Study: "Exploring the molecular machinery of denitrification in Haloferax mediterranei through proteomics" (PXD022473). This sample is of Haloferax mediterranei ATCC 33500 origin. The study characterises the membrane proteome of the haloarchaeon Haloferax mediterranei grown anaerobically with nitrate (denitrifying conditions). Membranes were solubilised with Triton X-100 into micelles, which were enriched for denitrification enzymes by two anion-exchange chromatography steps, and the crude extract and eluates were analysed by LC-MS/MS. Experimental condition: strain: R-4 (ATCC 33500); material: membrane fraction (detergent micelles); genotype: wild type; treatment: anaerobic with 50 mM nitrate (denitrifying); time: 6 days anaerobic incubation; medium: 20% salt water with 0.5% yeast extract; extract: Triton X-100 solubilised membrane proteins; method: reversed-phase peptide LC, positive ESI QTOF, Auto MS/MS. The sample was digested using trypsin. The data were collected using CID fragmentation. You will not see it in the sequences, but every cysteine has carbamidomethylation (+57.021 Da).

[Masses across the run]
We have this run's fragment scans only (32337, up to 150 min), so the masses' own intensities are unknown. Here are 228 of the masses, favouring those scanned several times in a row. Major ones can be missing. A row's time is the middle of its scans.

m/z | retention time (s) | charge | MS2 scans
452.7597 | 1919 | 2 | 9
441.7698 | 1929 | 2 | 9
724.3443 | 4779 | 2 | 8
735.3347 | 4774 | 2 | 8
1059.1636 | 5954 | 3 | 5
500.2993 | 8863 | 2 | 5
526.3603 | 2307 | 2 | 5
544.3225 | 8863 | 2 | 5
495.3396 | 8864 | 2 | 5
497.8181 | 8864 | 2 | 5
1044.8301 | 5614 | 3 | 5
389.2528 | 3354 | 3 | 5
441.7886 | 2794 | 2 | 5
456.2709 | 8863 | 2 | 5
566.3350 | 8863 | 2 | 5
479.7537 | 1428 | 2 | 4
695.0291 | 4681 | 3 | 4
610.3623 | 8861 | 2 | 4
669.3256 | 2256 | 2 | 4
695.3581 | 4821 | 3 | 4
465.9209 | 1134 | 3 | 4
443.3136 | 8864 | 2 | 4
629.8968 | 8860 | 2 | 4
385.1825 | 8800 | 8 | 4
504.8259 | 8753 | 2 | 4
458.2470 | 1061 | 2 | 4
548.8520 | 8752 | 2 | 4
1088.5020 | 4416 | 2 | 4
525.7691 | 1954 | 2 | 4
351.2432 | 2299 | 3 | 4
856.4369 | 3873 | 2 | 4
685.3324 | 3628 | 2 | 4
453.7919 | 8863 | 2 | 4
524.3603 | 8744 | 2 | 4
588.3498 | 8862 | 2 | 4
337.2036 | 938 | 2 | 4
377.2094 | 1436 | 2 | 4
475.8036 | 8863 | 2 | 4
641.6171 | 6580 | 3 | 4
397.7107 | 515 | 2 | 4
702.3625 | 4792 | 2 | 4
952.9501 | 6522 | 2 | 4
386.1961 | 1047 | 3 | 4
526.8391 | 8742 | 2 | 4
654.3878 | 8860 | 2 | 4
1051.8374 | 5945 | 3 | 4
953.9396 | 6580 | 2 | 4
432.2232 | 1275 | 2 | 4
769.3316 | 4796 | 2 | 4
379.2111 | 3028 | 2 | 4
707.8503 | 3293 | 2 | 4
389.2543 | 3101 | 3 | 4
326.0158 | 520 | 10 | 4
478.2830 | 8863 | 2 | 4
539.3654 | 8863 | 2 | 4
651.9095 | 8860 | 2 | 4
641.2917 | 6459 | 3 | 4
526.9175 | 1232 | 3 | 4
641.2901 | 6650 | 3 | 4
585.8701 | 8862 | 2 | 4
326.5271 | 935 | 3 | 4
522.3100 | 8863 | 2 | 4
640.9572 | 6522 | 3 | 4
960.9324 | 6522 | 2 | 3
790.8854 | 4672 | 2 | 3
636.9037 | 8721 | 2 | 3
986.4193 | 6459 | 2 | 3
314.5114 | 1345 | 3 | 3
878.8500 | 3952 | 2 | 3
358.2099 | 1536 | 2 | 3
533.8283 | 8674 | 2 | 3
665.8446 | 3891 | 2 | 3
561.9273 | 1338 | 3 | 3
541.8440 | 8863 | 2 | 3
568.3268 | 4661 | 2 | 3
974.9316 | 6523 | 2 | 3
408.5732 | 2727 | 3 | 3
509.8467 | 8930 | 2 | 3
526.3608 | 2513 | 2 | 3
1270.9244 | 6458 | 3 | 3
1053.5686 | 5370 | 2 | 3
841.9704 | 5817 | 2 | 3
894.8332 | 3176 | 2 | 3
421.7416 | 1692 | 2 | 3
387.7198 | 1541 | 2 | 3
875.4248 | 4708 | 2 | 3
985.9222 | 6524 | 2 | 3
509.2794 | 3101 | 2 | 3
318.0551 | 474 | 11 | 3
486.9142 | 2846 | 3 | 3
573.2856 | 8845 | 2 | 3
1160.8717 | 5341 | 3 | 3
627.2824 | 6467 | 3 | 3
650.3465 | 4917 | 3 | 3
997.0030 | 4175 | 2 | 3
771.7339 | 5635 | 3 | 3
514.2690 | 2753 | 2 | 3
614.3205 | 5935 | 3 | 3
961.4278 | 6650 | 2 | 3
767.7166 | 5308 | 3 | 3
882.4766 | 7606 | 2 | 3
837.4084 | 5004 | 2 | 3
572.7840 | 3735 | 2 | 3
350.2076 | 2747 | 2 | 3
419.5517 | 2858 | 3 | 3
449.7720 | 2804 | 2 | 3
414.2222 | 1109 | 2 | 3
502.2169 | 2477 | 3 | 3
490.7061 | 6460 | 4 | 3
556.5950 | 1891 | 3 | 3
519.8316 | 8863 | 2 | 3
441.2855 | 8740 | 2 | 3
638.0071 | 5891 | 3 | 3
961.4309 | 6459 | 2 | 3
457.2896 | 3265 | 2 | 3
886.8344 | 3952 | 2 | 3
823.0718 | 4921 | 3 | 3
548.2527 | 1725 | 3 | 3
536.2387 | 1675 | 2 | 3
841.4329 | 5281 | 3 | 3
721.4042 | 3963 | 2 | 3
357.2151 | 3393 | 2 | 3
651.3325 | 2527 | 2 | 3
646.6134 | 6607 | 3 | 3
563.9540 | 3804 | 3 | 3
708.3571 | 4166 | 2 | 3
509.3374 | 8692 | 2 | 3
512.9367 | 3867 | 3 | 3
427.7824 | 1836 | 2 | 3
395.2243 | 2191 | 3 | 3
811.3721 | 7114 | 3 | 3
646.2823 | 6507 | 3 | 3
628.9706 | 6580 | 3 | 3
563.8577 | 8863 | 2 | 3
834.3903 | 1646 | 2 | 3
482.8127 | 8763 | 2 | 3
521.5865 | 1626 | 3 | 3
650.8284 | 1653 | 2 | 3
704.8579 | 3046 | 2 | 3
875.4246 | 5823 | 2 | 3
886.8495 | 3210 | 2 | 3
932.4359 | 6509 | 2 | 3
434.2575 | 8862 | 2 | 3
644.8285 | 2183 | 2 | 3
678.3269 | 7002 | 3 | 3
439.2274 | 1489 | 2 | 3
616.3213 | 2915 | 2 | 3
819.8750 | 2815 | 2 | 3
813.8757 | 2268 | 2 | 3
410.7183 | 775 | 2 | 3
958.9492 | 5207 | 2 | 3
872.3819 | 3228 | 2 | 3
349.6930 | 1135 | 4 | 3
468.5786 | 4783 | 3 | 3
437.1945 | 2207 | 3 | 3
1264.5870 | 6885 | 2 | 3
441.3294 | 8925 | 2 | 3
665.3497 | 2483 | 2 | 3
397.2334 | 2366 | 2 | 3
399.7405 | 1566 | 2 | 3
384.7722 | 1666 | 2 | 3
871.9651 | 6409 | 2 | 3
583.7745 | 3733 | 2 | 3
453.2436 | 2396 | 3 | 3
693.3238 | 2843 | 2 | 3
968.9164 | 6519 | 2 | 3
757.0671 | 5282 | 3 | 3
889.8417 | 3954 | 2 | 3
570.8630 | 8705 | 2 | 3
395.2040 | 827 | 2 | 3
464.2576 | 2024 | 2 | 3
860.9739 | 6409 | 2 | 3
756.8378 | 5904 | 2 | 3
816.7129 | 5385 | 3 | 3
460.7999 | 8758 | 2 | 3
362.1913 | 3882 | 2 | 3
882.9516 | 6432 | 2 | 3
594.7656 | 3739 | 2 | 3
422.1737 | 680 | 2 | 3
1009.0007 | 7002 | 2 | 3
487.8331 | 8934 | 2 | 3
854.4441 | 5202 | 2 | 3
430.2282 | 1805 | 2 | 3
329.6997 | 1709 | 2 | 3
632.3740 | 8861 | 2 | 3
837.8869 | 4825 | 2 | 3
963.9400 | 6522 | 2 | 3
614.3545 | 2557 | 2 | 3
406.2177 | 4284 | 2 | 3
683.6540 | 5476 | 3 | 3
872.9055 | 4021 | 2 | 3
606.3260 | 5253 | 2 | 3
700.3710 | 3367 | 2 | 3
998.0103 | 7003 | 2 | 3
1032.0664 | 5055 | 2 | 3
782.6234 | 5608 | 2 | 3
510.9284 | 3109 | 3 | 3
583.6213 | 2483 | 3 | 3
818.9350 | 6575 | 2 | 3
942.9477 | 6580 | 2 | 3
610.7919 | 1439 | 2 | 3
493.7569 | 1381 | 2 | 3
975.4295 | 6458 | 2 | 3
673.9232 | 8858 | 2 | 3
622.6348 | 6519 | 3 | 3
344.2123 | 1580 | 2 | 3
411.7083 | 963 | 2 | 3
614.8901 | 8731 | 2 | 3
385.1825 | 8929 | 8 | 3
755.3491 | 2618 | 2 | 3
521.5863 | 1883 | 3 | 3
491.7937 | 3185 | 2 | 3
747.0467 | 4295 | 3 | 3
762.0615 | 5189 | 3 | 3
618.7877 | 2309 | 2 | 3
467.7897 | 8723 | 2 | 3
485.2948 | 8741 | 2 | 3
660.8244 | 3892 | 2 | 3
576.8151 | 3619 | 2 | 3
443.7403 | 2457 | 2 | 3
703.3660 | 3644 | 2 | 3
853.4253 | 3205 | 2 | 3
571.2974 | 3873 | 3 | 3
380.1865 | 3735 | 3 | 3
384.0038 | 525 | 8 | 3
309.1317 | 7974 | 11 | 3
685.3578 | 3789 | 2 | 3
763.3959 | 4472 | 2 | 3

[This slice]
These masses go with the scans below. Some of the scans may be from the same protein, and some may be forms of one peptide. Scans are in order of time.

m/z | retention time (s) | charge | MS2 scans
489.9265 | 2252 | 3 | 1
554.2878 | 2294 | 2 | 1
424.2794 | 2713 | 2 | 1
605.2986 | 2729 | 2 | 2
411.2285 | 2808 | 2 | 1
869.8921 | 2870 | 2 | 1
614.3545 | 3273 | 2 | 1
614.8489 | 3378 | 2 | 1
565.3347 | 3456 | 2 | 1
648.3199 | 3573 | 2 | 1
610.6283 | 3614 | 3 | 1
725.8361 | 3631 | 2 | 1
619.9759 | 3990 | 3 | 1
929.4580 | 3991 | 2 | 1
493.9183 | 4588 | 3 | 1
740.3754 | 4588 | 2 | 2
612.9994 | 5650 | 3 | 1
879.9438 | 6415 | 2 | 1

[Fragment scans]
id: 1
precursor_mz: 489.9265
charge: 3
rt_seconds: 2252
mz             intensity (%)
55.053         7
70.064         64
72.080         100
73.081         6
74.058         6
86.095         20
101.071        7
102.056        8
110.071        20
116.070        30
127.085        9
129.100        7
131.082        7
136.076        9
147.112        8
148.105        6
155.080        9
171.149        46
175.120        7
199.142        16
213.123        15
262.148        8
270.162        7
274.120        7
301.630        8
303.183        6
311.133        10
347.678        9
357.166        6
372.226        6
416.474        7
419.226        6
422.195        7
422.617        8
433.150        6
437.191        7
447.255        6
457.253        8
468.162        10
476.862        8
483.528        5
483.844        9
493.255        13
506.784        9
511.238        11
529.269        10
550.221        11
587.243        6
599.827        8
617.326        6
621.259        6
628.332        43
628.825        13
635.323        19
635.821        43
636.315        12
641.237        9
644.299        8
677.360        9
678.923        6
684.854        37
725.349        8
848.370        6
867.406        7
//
Likeliest peptide: VVALHQGGIHGEGPP 50%
Protein: ABC transporter ATP-binding protein (livG-3, I3R5M3), if the peptide is right
Matched peaks: 116.070 [y1] | 213.123 [y2] | 635.323 [y13 2+] | 684.854 [y14 2+] | 199.142 [b2] | 506.784 [b10 2+] | 599.827 [b12 2+] | 628.332 [b13 2+] | 171.149 [a2] | 127.085 [internal GP-CO] | 155.080 [internal GP] | 70.064 [Imm-P] | 72.080 [Imm-V] | 86.095 [Imm-L/I] | 101.071 [Imm-Q] | 102.056 [Imm-E] | 110.071 [Imm-H]

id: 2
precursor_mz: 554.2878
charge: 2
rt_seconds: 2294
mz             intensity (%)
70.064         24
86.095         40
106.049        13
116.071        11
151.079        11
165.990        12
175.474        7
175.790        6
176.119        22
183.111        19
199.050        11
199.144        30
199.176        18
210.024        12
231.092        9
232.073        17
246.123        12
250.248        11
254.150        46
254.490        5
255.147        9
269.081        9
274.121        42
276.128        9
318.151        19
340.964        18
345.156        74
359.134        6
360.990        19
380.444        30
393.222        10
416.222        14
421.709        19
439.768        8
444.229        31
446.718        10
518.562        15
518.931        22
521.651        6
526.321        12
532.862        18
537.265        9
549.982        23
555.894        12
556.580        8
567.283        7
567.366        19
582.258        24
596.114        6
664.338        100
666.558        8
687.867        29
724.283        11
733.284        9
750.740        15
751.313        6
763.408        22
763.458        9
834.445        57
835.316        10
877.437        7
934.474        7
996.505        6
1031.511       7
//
Likeliest peptide: LCAVPTQYR 98%
Protein: AMP-dependent synthetase (acs, I3R3Z5)
Matched peaks: 567.283 [y4] | 664.338 [y5] | 763.408 [y6] | 834.445 [y7] | 274.121 [b2] | 345.156 [b3] | 444.229 [b4] | 246.123 [a2] | 70.064 [Imm-P] | 86.095 [Imm-L/I]

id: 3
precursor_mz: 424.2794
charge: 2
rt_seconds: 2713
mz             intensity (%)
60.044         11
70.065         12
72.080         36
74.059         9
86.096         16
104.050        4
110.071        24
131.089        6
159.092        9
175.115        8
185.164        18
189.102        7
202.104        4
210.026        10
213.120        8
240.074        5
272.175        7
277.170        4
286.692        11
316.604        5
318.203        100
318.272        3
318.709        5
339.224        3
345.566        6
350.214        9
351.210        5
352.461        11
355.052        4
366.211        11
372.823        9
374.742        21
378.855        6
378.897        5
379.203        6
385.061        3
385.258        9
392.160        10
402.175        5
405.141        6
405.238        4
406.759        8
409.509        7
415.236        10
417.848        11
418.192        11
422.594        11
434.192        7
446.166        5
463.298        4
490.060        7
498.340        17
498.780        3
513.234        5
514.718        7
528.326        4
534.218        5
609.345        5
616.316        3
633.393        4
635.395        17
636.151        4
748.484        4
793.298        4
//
Likeliest peptide: VIHLLPR 99%
Protein: AMP-dependent synthetase (acs, I3R3Z5)
Matched peaks: 272.175 [y2] | 385.258 [y3] | 498.340 [y4] | 635.395 [y5] | 318.203 [y5 2+] | 748.484 [y6] | 374.742 [y6 2+] | 350.214 [b3] | 463.298 [b4] | 185.164 [a2] | 70.065 [Imm-P] | 72.080 [Imm-V] | 86.096 [Imm-L/I] | 110.071 [Imm-H]

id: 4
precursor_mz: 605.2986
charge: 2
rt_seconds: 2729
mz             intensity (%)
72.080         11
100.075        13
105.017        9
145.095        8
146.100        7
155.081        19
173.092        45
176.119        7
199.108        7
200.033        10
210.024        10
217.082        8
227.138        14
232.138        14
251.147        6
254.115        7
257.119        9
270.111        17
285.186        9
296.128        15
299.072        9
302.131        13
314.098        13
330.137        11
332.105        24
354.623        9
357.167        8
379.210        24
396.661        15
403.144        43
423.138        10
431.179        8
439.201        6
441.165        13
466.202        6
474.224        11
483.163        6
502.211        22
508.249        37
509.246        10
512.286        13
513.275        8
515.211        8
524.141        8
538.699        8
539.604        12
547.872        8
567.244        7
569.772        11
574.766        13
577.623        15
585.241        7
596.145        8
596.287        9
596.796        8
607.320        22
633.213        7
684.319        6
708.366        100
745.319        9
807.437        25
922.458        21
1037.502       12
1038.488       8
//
Likeliest peptide: ATDDVTVEFGR 90%
Protein: ABC transporter ATP-binding protein (livG-3, I3R5M3)
Matched peaks: 232.138 [y2] | 379.210 [y3] | 508.249 [y4] | 607.320 [y5] | 708.366 [y6] | 807.437 [y7] | 922.458 [y8] | 1037.502 [y9] | 569.772 [y10 2+] | 173.092 [b2] | 403.144 [b4] | 502.211 [b5] | 155.081 [b2-H2O] | 270.111 [b3-H2O] | 585.241 [b6-H2O] | 684.319 [b7-H2O] | 145.095 [a2] | 596.287 [precursor-H2O 2+] | 217.082 [internal TD] | 431.179 [internal TDDV] | 72.080 [Imm-V]

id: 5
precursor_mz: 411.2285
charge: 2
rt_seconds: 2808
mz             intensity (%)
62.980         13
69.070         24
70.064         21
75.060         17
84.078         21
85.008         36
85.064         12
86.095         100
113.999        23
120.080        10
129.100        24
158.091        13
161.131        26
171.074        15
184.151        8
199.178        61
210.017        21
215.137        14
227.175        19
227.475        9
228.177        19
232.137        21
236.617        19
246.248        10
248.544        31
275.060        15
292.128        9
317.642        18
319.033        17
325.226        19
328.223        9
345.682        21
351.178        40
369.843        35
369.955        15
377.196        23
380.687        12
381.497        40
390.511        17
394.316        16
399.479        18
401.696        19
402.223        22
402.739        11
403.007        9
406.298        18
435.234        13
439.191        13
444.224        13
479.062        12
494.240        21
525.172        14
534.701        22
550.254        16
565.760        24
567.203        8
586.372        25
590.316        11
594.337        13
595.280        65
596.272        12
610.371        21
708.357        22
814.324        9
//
Likeliest peptide: LLTFDGR 95%
Protein: Putative nickel insertion protein (larC, I3R765)
Matched peaks: 232.137 [y2] | 494.240 [y4] | 595.280 [y5] | 708.357 [y6] | 227.175 [b2] | 328.223 [b3] | 590.316 [b5] | 158.091 [y1-NH3] | 345.682 [y6-H2O 2+] | 199.178 [a2] | 402.223 [precursor-H2O 2+] | 86.095 [Imm-L/I] | 120.080 [Imm-F]

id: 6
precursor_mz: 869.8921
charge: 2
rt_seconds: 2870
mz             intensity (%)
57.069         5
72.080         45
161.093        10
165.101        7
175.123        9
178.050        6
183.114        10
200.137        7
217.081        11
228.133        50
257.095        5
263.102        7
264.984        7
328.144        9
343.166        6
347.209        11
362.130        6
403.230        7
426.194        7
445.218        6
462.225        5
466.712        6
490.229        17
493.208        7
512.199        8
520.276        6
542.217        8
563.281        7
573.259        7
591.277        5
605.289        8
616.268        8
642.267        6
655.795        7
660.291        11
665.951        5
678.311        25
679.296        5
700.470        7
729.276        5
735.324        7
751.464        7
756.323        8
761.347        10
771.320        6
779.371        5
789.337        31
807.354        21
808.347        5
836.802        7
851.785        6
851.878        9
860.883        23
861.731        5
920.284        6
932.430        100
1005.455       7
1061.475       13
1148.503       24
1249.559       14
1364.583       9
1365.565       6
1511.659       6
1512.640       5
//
Likeliest peptide: AGVFDTSEPTESDVER 99%
Protein: Electron transfer flavoprotein alpha subunit (fixB, I3R5W2)
Matched peaks: 403.230 [y3] | 605.289 [y5] | 932.430 [y8] | 466.712 [y8 2+] | 1061.475 [y9] | 1148.503 [y10] | 1249.559 [y11] | 1364.583 [y12] | 1511.659 [y13] | 756.323 [y13 2+] | 228.133 [b3] | 490.229 [b5] | 591.277 [b6] | 678.311 [b7] | 807.354 [b8] | 1005.455 [b10] | 616.268 [y11-H2O 2+] | 573.259 [b6-H2O] | 660.291 [b7-H2O] | 789.337 [b8-H2O] | 200.137 [a3] | 563.281 [a6] | 860.883 [precursor-H2O 2+] | 217.081 [internal DT] | 263.102 [internal FD] | 72.080 [Imm-V]

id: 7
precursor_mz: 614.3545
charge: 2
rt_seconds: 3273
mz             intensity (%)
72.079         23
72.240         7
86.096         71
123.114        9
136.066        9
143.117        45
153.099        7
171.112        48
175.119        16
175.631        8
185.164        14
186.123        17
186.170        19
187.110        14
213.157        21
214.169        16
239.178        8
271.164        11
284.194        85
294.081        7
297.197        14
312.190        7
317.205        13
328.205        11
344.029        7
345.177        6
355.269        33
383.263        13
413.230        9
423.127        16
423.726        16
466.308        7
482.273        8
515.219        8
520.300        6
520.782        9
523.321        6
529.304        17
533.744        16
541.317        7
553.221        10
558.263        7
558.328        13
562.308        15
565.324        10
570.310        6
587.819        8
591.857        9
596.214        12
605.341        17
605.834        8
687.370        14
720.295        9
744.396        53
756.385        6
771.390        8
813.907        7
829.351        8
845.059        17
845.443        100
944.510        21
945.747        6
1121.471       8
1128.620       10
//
Likeliest peptide: VALVTGENGVLR 99%
Protein: Putative selenoprotein (HFX_1008, I3R3B6)
Matched peaks: 175.119 [y1] | 558.328 [y5] | 687.370 [y6] | 744.396 [y7] | 845.443 [y8] | 944.510 [y9] | 529.304 [y10 2+] | 1128.620 [y11] | 171.112 [b2] | 284.194 [b3] | 383.263 [b4] | 541.317 [y5-NH3] | 520.300 [y10-H2O 2+] | 520.782 [y10-NH3 2+] | 153.099 [b2-H2O] | 466.308 [b5-H2O] | 523.321 [b6-H2O] | 143.117 [a2] | 355.269 [a4] | 605.341 [precursor-H2O 2+] | 605.834 [precursor-NH3 2+] | 185.164 [internal LV-CO] | 213.157 [internal LV] | 72.079 [Imm-V] | 86.096 [Imm-L/I]

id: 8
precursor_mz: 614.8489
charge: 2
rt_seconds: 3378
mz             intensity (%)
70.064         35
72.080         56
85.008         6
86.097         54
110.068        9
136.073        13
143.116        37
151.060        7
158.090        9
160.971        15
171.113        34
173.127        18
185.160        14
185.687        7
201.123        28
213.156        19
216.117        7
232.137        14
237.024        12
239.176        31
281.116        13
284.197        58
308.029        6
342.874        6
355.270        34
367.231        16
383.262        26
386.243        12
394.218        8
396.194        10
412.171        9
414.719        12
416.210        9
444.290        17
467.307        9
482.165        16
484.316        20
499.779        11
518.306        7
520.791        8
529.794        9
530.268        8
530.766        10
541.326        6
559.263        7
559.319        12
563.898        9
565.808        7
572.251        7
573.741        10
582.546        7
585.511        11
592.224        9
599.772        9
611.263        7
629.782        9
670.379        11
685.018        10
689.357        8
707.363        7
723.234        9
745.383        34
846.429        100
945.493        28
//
Against scan 7, this peptide measures about 0.99 Da heavier. Recurring here: scan 7's b2, b3 and b4. Moved by the same mass, divided by the ion's charge: scan 7's y5 to 559.319, y7 to 745.383, y8 to 846.429, y9 to 945.493, y10 2+ to 529.794.
Likeliest peptide: VALVTGEN(deam)GVLR 99%
Protein: Putative selenoprotein (HFX_1008, I3R3B6)
Matched peaks: 444.290 [y4] | 559.319 [y5] | 745.383 [y7] | 846.429 [y8] | 945.493 [y9] | 529.794 [y10 2+] | 171.113 [b2] | 284.197 [b3] | 383.262 [b4] | 484.316 [b5] | 541.326 [b6] | 670.379 [b7] | 158.090 [y1-NH3] | 414.719 [y8-H2O 2+] | 520.791 [y10-H2O 2+] | 143.116 [a2] | 355.270 [a4] | 173.127 [internal VT-CO] | 201.123 [internal VT] | 72.080 [Imm-V] | 86.097 [Imm-L/I]

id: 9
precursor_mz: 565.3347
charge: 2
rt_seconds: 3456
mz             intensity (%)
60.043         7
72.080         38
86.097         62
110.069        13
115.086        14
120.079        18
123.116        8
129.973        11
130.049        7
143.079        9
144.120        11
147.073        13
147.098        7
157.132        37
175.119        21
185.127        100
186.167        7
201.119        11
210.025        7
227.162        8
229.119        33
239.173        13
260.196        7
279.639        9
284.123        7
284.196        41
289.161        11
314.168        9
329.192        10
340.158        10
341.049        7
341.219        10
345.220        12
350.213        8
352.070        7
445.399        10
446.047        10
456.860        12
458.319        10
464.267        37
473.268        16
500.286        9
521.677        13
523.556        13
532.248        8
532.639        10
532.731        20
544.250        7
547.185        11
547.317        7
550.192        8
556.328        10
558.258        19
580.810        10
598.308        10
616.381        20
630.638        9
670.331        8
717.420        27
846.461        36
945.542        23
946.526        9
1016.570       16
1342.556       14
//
Likeliest peptide: LAVETGTLGIR 99%
Protein: Putative nickel insertion protein (larC, I3R765)
Matched peaks: 175.119 [y1] | 345.220 [y3] | 616.381 [y6] | 717.420 [y7] | 846.461 [y8] | 945.542 [y9] | 473.268 [y9 2+] | 1016.570 [y10] | 185.127 [b2] | 284.196 [b3] | 350.213 [y7-H2O 2+] | 464.267 [y9-H2O 2+] | 500.286 [y10-NH3 2+] | 157.132 [a2] | 556.328 [precursor-H2O 2+] | 229.119 [internal VE] | 72.080 [Imm-V] | 86.097 [Imm-L/I]

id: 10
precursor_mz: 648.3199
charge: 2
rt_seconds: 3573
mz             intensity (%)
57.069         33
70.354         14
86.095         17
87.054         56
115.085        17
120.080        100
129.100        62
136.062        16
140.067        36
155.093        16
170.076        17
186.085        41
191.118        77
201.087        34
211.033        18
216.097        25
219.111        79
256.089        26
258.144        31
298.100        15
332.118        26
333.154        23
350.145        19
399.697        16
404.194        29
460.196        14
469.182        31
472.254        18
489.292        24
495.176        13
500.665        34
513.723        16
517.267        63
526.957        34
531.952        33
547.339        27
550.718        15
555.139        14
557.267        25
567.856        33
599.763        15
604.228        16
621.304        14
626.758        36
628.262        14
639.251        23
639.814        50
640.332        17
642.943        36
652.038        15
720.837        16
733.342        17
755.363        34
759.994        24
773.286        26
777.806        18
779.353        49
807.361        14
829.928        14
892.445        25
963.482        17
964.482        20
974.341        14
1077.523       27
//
Likeliest peptide: FANALESMGVEK 90%
Protein: AMP-dependent synthetase (acs, I3R3Z5)
Matched peaks: 779.353 [y7] | 892.445 [y8] | 963.482 [y9] | 1077.523 [y10] | 219.111 [b2] | 333.154 [b3] | 404.194 [b4] | 517.267 [b5] | 733.342 [b7] | 258.144 [y2-H2O] | 191.118 [a2] | 639.814 [precursor-NH3 2+] | 86.095 [Imm-L/I] | 87.054 [Imm-N] | 120.080 [Imm-F] | 964.482 [y9 isotope]

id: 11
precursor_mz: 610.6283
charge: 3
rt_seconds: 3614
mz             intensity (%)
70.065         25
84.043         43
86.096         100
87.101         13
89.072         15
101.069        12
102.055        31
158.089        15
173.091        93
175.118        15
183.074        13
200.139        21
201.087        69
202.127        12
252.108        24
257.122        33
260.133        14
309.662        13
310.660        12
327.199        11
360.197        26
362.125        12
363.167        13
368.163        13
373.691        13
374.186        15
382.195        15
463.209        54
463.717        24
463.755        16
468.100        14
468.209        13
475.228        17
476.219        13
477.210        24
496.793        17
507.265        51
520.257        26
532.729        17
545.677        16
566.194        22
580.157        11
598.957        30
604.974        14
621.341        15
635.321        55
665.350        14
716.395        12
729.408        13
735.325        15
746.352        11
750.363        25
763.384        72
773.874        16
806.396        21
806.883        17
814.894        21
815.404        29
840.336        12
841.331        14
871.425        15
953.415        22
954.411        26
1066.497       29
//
Likeliest peptide: AEEMQHNLLQQFGQR picked at isotope +1 99%
Protein: Putative selenoprotein (HFX_1008, I3R3B6)
Matched peaks: 175.118 [y1] | 360.197 [y3] | 507.265 [y4] | 635.321 [y5] | 763.384 [y6] | 382.195 [y6 2+] | 814.894 [y13 2+] | 201.087 [b2] | 840.336 [b7] | 953.415 [b8] | 477.210 [b8 2+] | 1066.497 [b9] | 746.352 [y6-NH3] | 806.396 [y13-NH3 2+] | 183.074 [b2-H2O] | 468.209 [b8-H2O 2+] | 173.091 [a2] | 252.108 [internal HN] | 257.122 [internal QQ] | 84.043 [Imm-E-H2O] | 86.096 [Imm-L/I] | 101.069 [Imm-Q] | 102.055 [Imm-E] | 87.101 [Imm-L/I isotope] | 954.411 [b8 isotope]

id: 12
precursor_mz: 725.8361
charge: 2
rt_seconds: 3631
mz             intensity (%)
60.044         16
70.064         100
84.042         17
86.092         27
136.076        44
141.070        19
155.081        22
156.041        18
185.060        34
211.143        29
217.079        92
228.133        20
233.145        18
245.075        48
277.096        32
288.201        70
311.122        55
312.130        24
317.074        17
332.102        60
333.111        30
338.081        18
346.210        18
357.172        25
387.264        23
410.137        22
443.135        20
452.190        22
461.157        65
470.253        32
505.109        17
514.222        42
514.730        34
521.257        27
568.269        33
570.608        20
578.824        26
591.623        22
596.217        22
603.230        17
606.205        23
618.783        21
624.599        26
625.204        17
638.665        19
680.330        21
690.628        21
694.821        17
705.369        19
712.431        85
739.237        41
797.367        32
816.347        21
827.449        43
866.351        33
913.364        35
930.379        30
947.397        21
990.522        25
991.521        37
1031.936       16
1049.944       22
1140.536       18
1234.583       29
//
Likeliest peptide: SEDEYDPDLVLR 99%
Protein: Putative selenoprotein (HFX_1008, I3R3B6)
Matched peaks: 288.201 [y2] | 387.264 [y3] | 712.431 [y6] | 827.449 [y7] | 990.522 [y8] | 1234.583 [y10] | 217.079 [b2] | 332.102 [b3] | 461.157 [b4] | 739.237 [b6] | 443.135 [b4-H2O] | 606.205 [b5-H2O] | 60.044 [a1] | 70.064 [Imm-P] | 136.076 [Imm-Y]

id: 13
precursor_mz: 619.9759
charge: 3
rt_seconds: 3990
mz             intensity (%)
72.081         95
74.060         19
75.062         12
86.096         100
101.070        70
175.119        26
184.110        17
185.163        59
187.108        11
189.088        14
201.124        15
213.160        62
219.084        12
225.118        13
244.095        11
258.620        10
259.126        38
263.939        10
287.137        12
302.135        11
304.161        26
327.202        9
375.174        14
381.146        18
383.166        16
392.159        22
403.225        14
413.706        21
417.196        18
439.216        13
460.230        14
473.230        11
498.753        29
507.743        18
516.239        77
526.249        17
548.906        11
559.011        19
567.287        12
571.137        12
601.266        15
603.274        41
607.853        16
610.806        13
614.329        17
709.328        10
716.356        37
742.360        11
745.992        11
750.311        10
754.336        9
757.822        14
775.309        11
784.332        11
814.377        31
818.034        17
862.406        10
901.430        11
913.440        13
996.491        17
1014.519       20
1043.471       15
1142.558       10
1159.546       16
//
Likeliest peptide: VLLDEEDVTQLSPDER 99%
Protein: ABC transporter ATP-binding protein (livG-3, I3R5M3)
Matched peaks: 175.119 [y1] | 304.161 [y2] | 516.239 [y4] | 258.620 [y4 2+] | 603.274 [y5] | 302.135 [y5 2+] | 716.356 [y6] | 473.230 [y8 2+] | 1159.546 [y10] | 709.328 [y12 2+] | 213.160 [b2] | 814.377 [b7] | 913.440 [b8] | 1014.519 [b9] | 1142.558 [b10] | 287.137 [y2-NH3] | 413.706 [y7-H2O 2+] | 757.822 [y13-H2O 2+] | 996.491 [b9-H2O] | 185.163 [a2] | 201.124 [internal VT] | 72.081 [Imm-V] | 74.060 [Imm-T] | 86.096 [Imm-L/I] | 101.070 [Imm-Q]

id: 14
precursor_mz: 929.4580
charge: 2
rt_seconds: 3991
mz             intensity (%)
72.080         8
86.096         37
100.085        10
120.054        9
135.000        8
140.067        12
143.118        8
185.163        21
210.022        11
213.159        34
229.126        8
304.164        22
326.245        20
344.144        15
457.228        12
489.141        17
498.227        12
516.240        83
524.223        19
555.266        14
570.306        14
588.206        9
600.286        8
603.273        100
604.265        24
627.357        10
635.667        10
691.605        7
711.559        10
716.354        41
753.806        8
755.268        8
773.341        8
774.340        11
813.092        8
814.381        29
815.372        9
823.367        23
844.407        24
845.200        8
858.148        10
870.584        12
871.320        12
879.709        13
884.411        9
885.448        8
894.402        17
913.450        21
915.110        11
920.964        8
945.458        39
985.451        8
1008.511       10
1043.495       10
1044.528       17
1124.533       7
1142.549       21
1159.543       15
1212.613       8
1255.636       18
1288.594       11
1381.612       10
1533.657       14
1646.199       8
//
The same neutral mass as scan 13, in a different charge state and at about the same time. Recurring here: scan 13's b7, b8, b10, y2, y4, y5, y6 and y10.
Likeliest peptide: VLLDEEDVTQLSPDER 99%
Protein: ABC transporter ATP-binding protein (livG-3, I3R5M3)
Matched peaks: 304.164 [y2] | 516.240 [y4] | 603.273 [y5] | 716.354 [y6] | 844.407 [y7] | 945.458 [y8] | 1044.528 [y9] | 1159.543 [y10] | 1288.594 [y11] | 823.367 [y14 2+] | 213.159 [b2] | 326.245 [b3] | 570.306 [b5] | 814.381 [b7] | 913.450 [b8] | 1142.549 [b10] | 1255.636 [b11] | 498.227 [y4-H2O] | 1124.533 [b10-H2O] | 185.163 [a2] | 885.448 [a8] | 344.144 [internal EDV] | 489.141 [internal DEED] | 72.080 [Imm-V] | 86.096 [Imm-L/I]

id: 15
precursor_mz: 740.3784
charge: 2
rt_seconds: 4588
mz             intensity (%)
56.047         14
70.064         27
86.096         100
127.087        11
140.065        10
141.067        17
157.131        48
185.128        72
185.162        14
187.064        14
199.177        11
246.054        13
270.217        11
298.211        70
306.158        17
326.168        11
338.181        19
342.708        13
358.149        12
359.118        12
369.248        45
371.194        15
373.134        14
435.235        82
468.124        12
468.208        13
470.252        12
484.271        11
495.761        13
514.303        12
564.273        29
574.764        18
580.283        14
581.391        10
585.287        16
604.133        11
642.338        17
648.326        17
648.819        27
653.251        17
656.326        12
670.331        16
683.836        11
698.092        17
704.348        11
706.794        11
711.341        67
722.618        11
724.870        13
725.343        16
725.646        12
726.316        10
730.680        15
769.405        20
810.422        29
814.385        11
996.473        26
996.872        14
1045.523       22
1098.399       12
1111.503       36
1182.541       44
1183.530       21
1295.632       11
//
Likeliest peptide: ALLADDAVFEPYR 99%
Protein: Electron transfer flavoprotein alpha subunit (fixB, I3R5W2)
Matched peaks: 338.181 [y2] | 435.235 [y3] | 564.273 [y4] | 711.341 [y5] | 810.422 [y6] | 996.473 [y8] | 1111.503 [y9] | 1182.541 [y10] | 1295.632 [y11] | 648.326 [y11 2+] | 185.128 [b2] | 298.211 [b3] | 369.248 [b4] | 484.271 [b5] | 670.331 [b7] | 769.405 [b8] | 1045.523 [b10] | 157.131 [a2] | 270.217 [a3] | 373.134 [internal ADDA] | 70.064 [Imm-P] | 86.096 [Imm-L/I]

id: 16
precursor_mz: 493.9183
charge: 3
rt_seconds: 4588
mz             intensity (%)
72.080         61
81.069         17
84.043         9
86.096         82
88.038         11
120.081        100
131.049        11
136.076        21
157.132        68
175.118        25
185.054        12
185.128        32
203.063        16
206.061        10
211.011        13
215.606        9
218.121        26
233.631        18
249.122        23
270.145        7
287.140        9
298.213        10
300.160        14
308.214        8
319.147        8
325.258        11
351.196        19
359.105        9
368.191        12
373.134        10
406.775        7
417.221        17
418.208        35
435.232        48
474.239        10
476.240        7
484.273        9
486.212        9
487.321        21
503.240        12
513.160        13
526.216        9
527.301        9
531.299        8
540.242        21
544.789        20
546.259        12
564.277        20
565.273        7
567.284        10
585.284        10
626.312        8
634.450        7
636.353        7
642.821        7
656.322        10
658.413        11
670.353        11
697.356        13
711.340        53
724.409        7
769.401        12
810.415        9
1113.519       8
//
Same neutral mass as scan 15, in a different charge state and at about the same time. Recurring here: that scan's b2, b3, b5, b8, y3, y4, y5 and y6.
Likeliest peptide: ALLADDAVFEPYR 90%
Protein: Electron transfer flavoprotein alpha subunit (fixB, I3R5W2)
Matched peaks: 175.118 [y1] | 435.232 [y3] | 218.121 [y3 2+] | 564.277 [y4] | 711.340 [y5] | 810.415 [y6] | 185.128 [b2] | 298.213 [b3] | 484.273 [b5] | 670.353 [b7] | 769.401 [b8] | 417.221 [y3-H2O] | 418.208 [y3-NH3] | 546.259 [y4-H2O] | 157.132 [a2] | 373.134 [internal ADDA] | 72.080 [Imm-V] | 84.043 [Imm-E-H2O] | 86.096 [Imm-L/I] | 88.038 [Imm-D] | 120.081 [Imm-F] | 136.076 [Imm-Y]

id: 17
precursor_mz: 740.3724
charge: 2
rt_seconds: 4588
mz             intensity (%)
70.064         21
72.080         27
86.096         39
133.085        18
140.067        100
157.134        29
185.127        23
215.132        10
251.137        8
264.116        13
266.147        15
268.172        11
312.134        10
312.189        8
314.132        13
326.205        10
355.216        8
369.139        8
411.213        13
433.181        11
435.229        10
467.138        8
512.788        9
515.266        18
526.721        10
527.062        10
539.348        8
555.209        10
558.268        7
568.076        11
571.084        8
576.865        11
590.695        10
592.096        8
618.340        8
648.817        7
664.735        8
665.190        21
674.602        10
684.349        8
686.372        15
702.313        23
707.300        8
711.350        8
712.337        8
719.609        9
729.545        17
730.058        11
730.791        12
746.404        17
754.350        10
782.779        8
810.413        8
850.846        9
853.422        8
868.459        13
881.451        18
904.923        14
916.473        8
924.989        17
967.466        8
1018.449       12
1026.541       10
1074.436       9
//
Same neutral mass as scan 16, at another charge and at about the same time. The peaks in common include that scan's b2, y3, y5 and y6.
Likeliest peptide: ALLADDAVFEPYR 90%
Protein: Electron transfer flavoprotein alpha subunit (fixB, I3R5W2)
Matched peaks: 435.229 [y3] | 711.350 [y5] | 810.413 [y6] | 881.451 [y7] | 185.127 [b2] | 916.473 [b9] | 157.134 [a2] | 70.064 [Imm-P] | 72.080 [Imm-V] | 86.096 [Imm-L/I]

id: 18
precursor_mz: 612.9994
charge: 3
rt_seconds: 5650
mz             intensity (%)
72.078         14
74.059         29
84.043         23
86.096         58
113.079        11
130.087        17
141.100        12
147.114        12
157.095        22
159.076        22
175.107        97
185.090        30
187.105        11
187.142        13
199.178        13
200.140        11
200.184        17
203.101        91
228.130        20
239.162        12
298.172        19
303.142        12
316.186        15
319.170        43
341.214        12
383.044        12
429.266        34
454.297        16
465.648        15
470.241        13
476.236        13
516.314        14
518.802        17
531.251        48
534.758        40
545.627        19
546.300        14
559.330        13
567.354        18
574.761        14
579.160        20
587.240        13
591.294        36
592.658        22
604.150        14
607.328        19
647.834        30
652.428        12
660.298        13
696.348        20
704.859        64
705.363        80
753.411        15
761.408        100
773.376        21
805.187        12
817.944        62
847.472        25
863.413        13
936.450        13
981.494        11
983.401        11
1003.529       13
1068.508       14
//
Likeliest peptide: TTLINLLTGHLEPDSGR 99%
Protein: ABC transporter ATP-binding protein (livG-3, I3R5M3)
Matched peaks: 319.170 [y3] | 531.251 [y5] | 660.298 [y6] | 773.376 [y7] | 1068.508 [y10] | 534.758 [y10 2+] | 591.294 [y11 2+] | 647.834 [y12 2+] | 704.859 [y13 2+] | 761.408 [y14 2+] | 817.944 [y15 2+] | 203.101 [b2] | 316.186 [b3] | 429.266 [b4] | 696.348 [y13-NH3 2+] | 185.090 [b2-H2O] | 298.172 [b3-H2O] | 74.059 [a1] | 175.107 [a2] | 607.328 [precursor-NH3 3+] | 159.076 [internal TG] | 84.043 [Imm-E-H2O] | 86.096 [Imm-L/I] | 705.363 [y13 2+ isotope]

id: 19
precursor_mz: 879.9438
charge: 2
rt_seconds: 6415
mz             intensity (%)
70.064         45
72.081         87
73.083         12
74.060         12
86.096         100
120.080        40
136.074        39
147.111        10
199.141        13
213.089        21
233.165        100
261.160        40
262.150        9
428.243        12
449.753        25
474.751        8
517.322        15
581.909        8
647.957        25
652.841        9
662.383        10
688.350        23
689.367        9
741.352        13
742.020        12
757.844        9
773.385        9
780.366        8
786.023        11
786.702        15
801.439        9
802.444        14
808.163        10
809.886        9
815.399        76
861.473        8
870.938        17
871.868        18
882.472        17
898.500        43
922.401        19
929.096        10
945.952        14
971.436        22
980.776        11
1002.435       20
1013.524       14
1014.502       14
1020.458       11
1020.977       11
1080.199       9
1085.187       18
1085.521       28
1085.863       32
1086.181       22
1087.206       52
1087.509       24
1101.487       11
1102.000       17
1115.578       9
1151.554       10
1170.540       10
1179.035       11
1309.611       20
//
Likeliest peptide: not identified

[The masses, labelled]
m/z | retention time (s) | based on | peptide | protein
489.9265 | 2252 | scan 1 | VVALHQGGIHGEGPP (only a guess) | livG-3, if the peptide is right
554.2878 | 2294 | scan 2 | LCAVPTQYR | acs
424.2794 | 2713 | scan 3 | VIHLLPR | acs
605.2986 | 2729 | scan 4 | ATDDVTVEFGR | livG-3
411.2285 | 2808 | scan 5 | LLTFDGR | larC
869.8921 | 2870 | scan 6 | AGVFDTSEPTESDVER | fixB
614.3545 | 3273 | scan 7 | VALVTGENGVLR | Putative selenoprotein (I3R3B6)
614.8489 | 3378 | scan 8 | VALVTGEN(deam)GVLR | Putative selenoprotein (I3R3B6)
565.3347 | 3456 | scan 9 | LAVETGTLGIR | larC
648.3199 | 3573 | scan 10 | FANALESMGVEK | acs
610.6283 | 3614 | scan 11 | AEEMQHNLLQQFGQR picked at isotope +1 | Putative selenoprotein (I3R3B6)
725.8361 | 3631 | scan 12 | SEDEYDPDLVLR | Putative selenoprotein (I3R3B6)
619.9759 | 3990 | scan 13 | VLLDEEDVTQLSPDER | livG-3
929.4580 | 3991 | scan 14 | VLLDEEDVTQLSPDER | livG-3
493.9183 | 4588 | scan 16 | ALLADDAVFEPYR | fixB
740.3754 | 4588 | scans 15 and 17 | ALLADDAVFEPYR | fixB
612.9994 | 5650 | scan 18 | TTLINLLTGHLEPDSGR | livG-3
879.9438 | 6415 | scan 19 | unknown | -

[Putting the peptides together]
- Scans 2, 3 and 10: 3 peptides of AMP-dependent synthetase (acs, I3R3Z5). These scans cover residues 63-74, 78-84 and 280-288 of its 535 residues.
- Scans 4, 13, 14 and 18: 3 peptides of ABC transporter ATP-binding protein (livG-3, I3R5M3). These scans cover residues 16-26 and 43-75 of its 249 residues. Scan 1 may belong here too.
- Scans 5 and 9: 2 peptides of Putative nickel insertion protein (larC, I3R765). These scans cover residues 3-9 and 367-377 of its 462 residues.
- Scans 6, 15, 16 and 17: 2 peptides of Electron transfer flavoprotein alpha subunit (fixB, I3R5W2). These scans cover residues 68-80 and 167-182 of its 337 residues.
- Scans 7, 8, 11 and 12: 3 peptides of Putative selenoprotein (HFX_1008, I3R3B6). These scans cover residues 18-32, 36-47 and 59-70 of its 78 residues.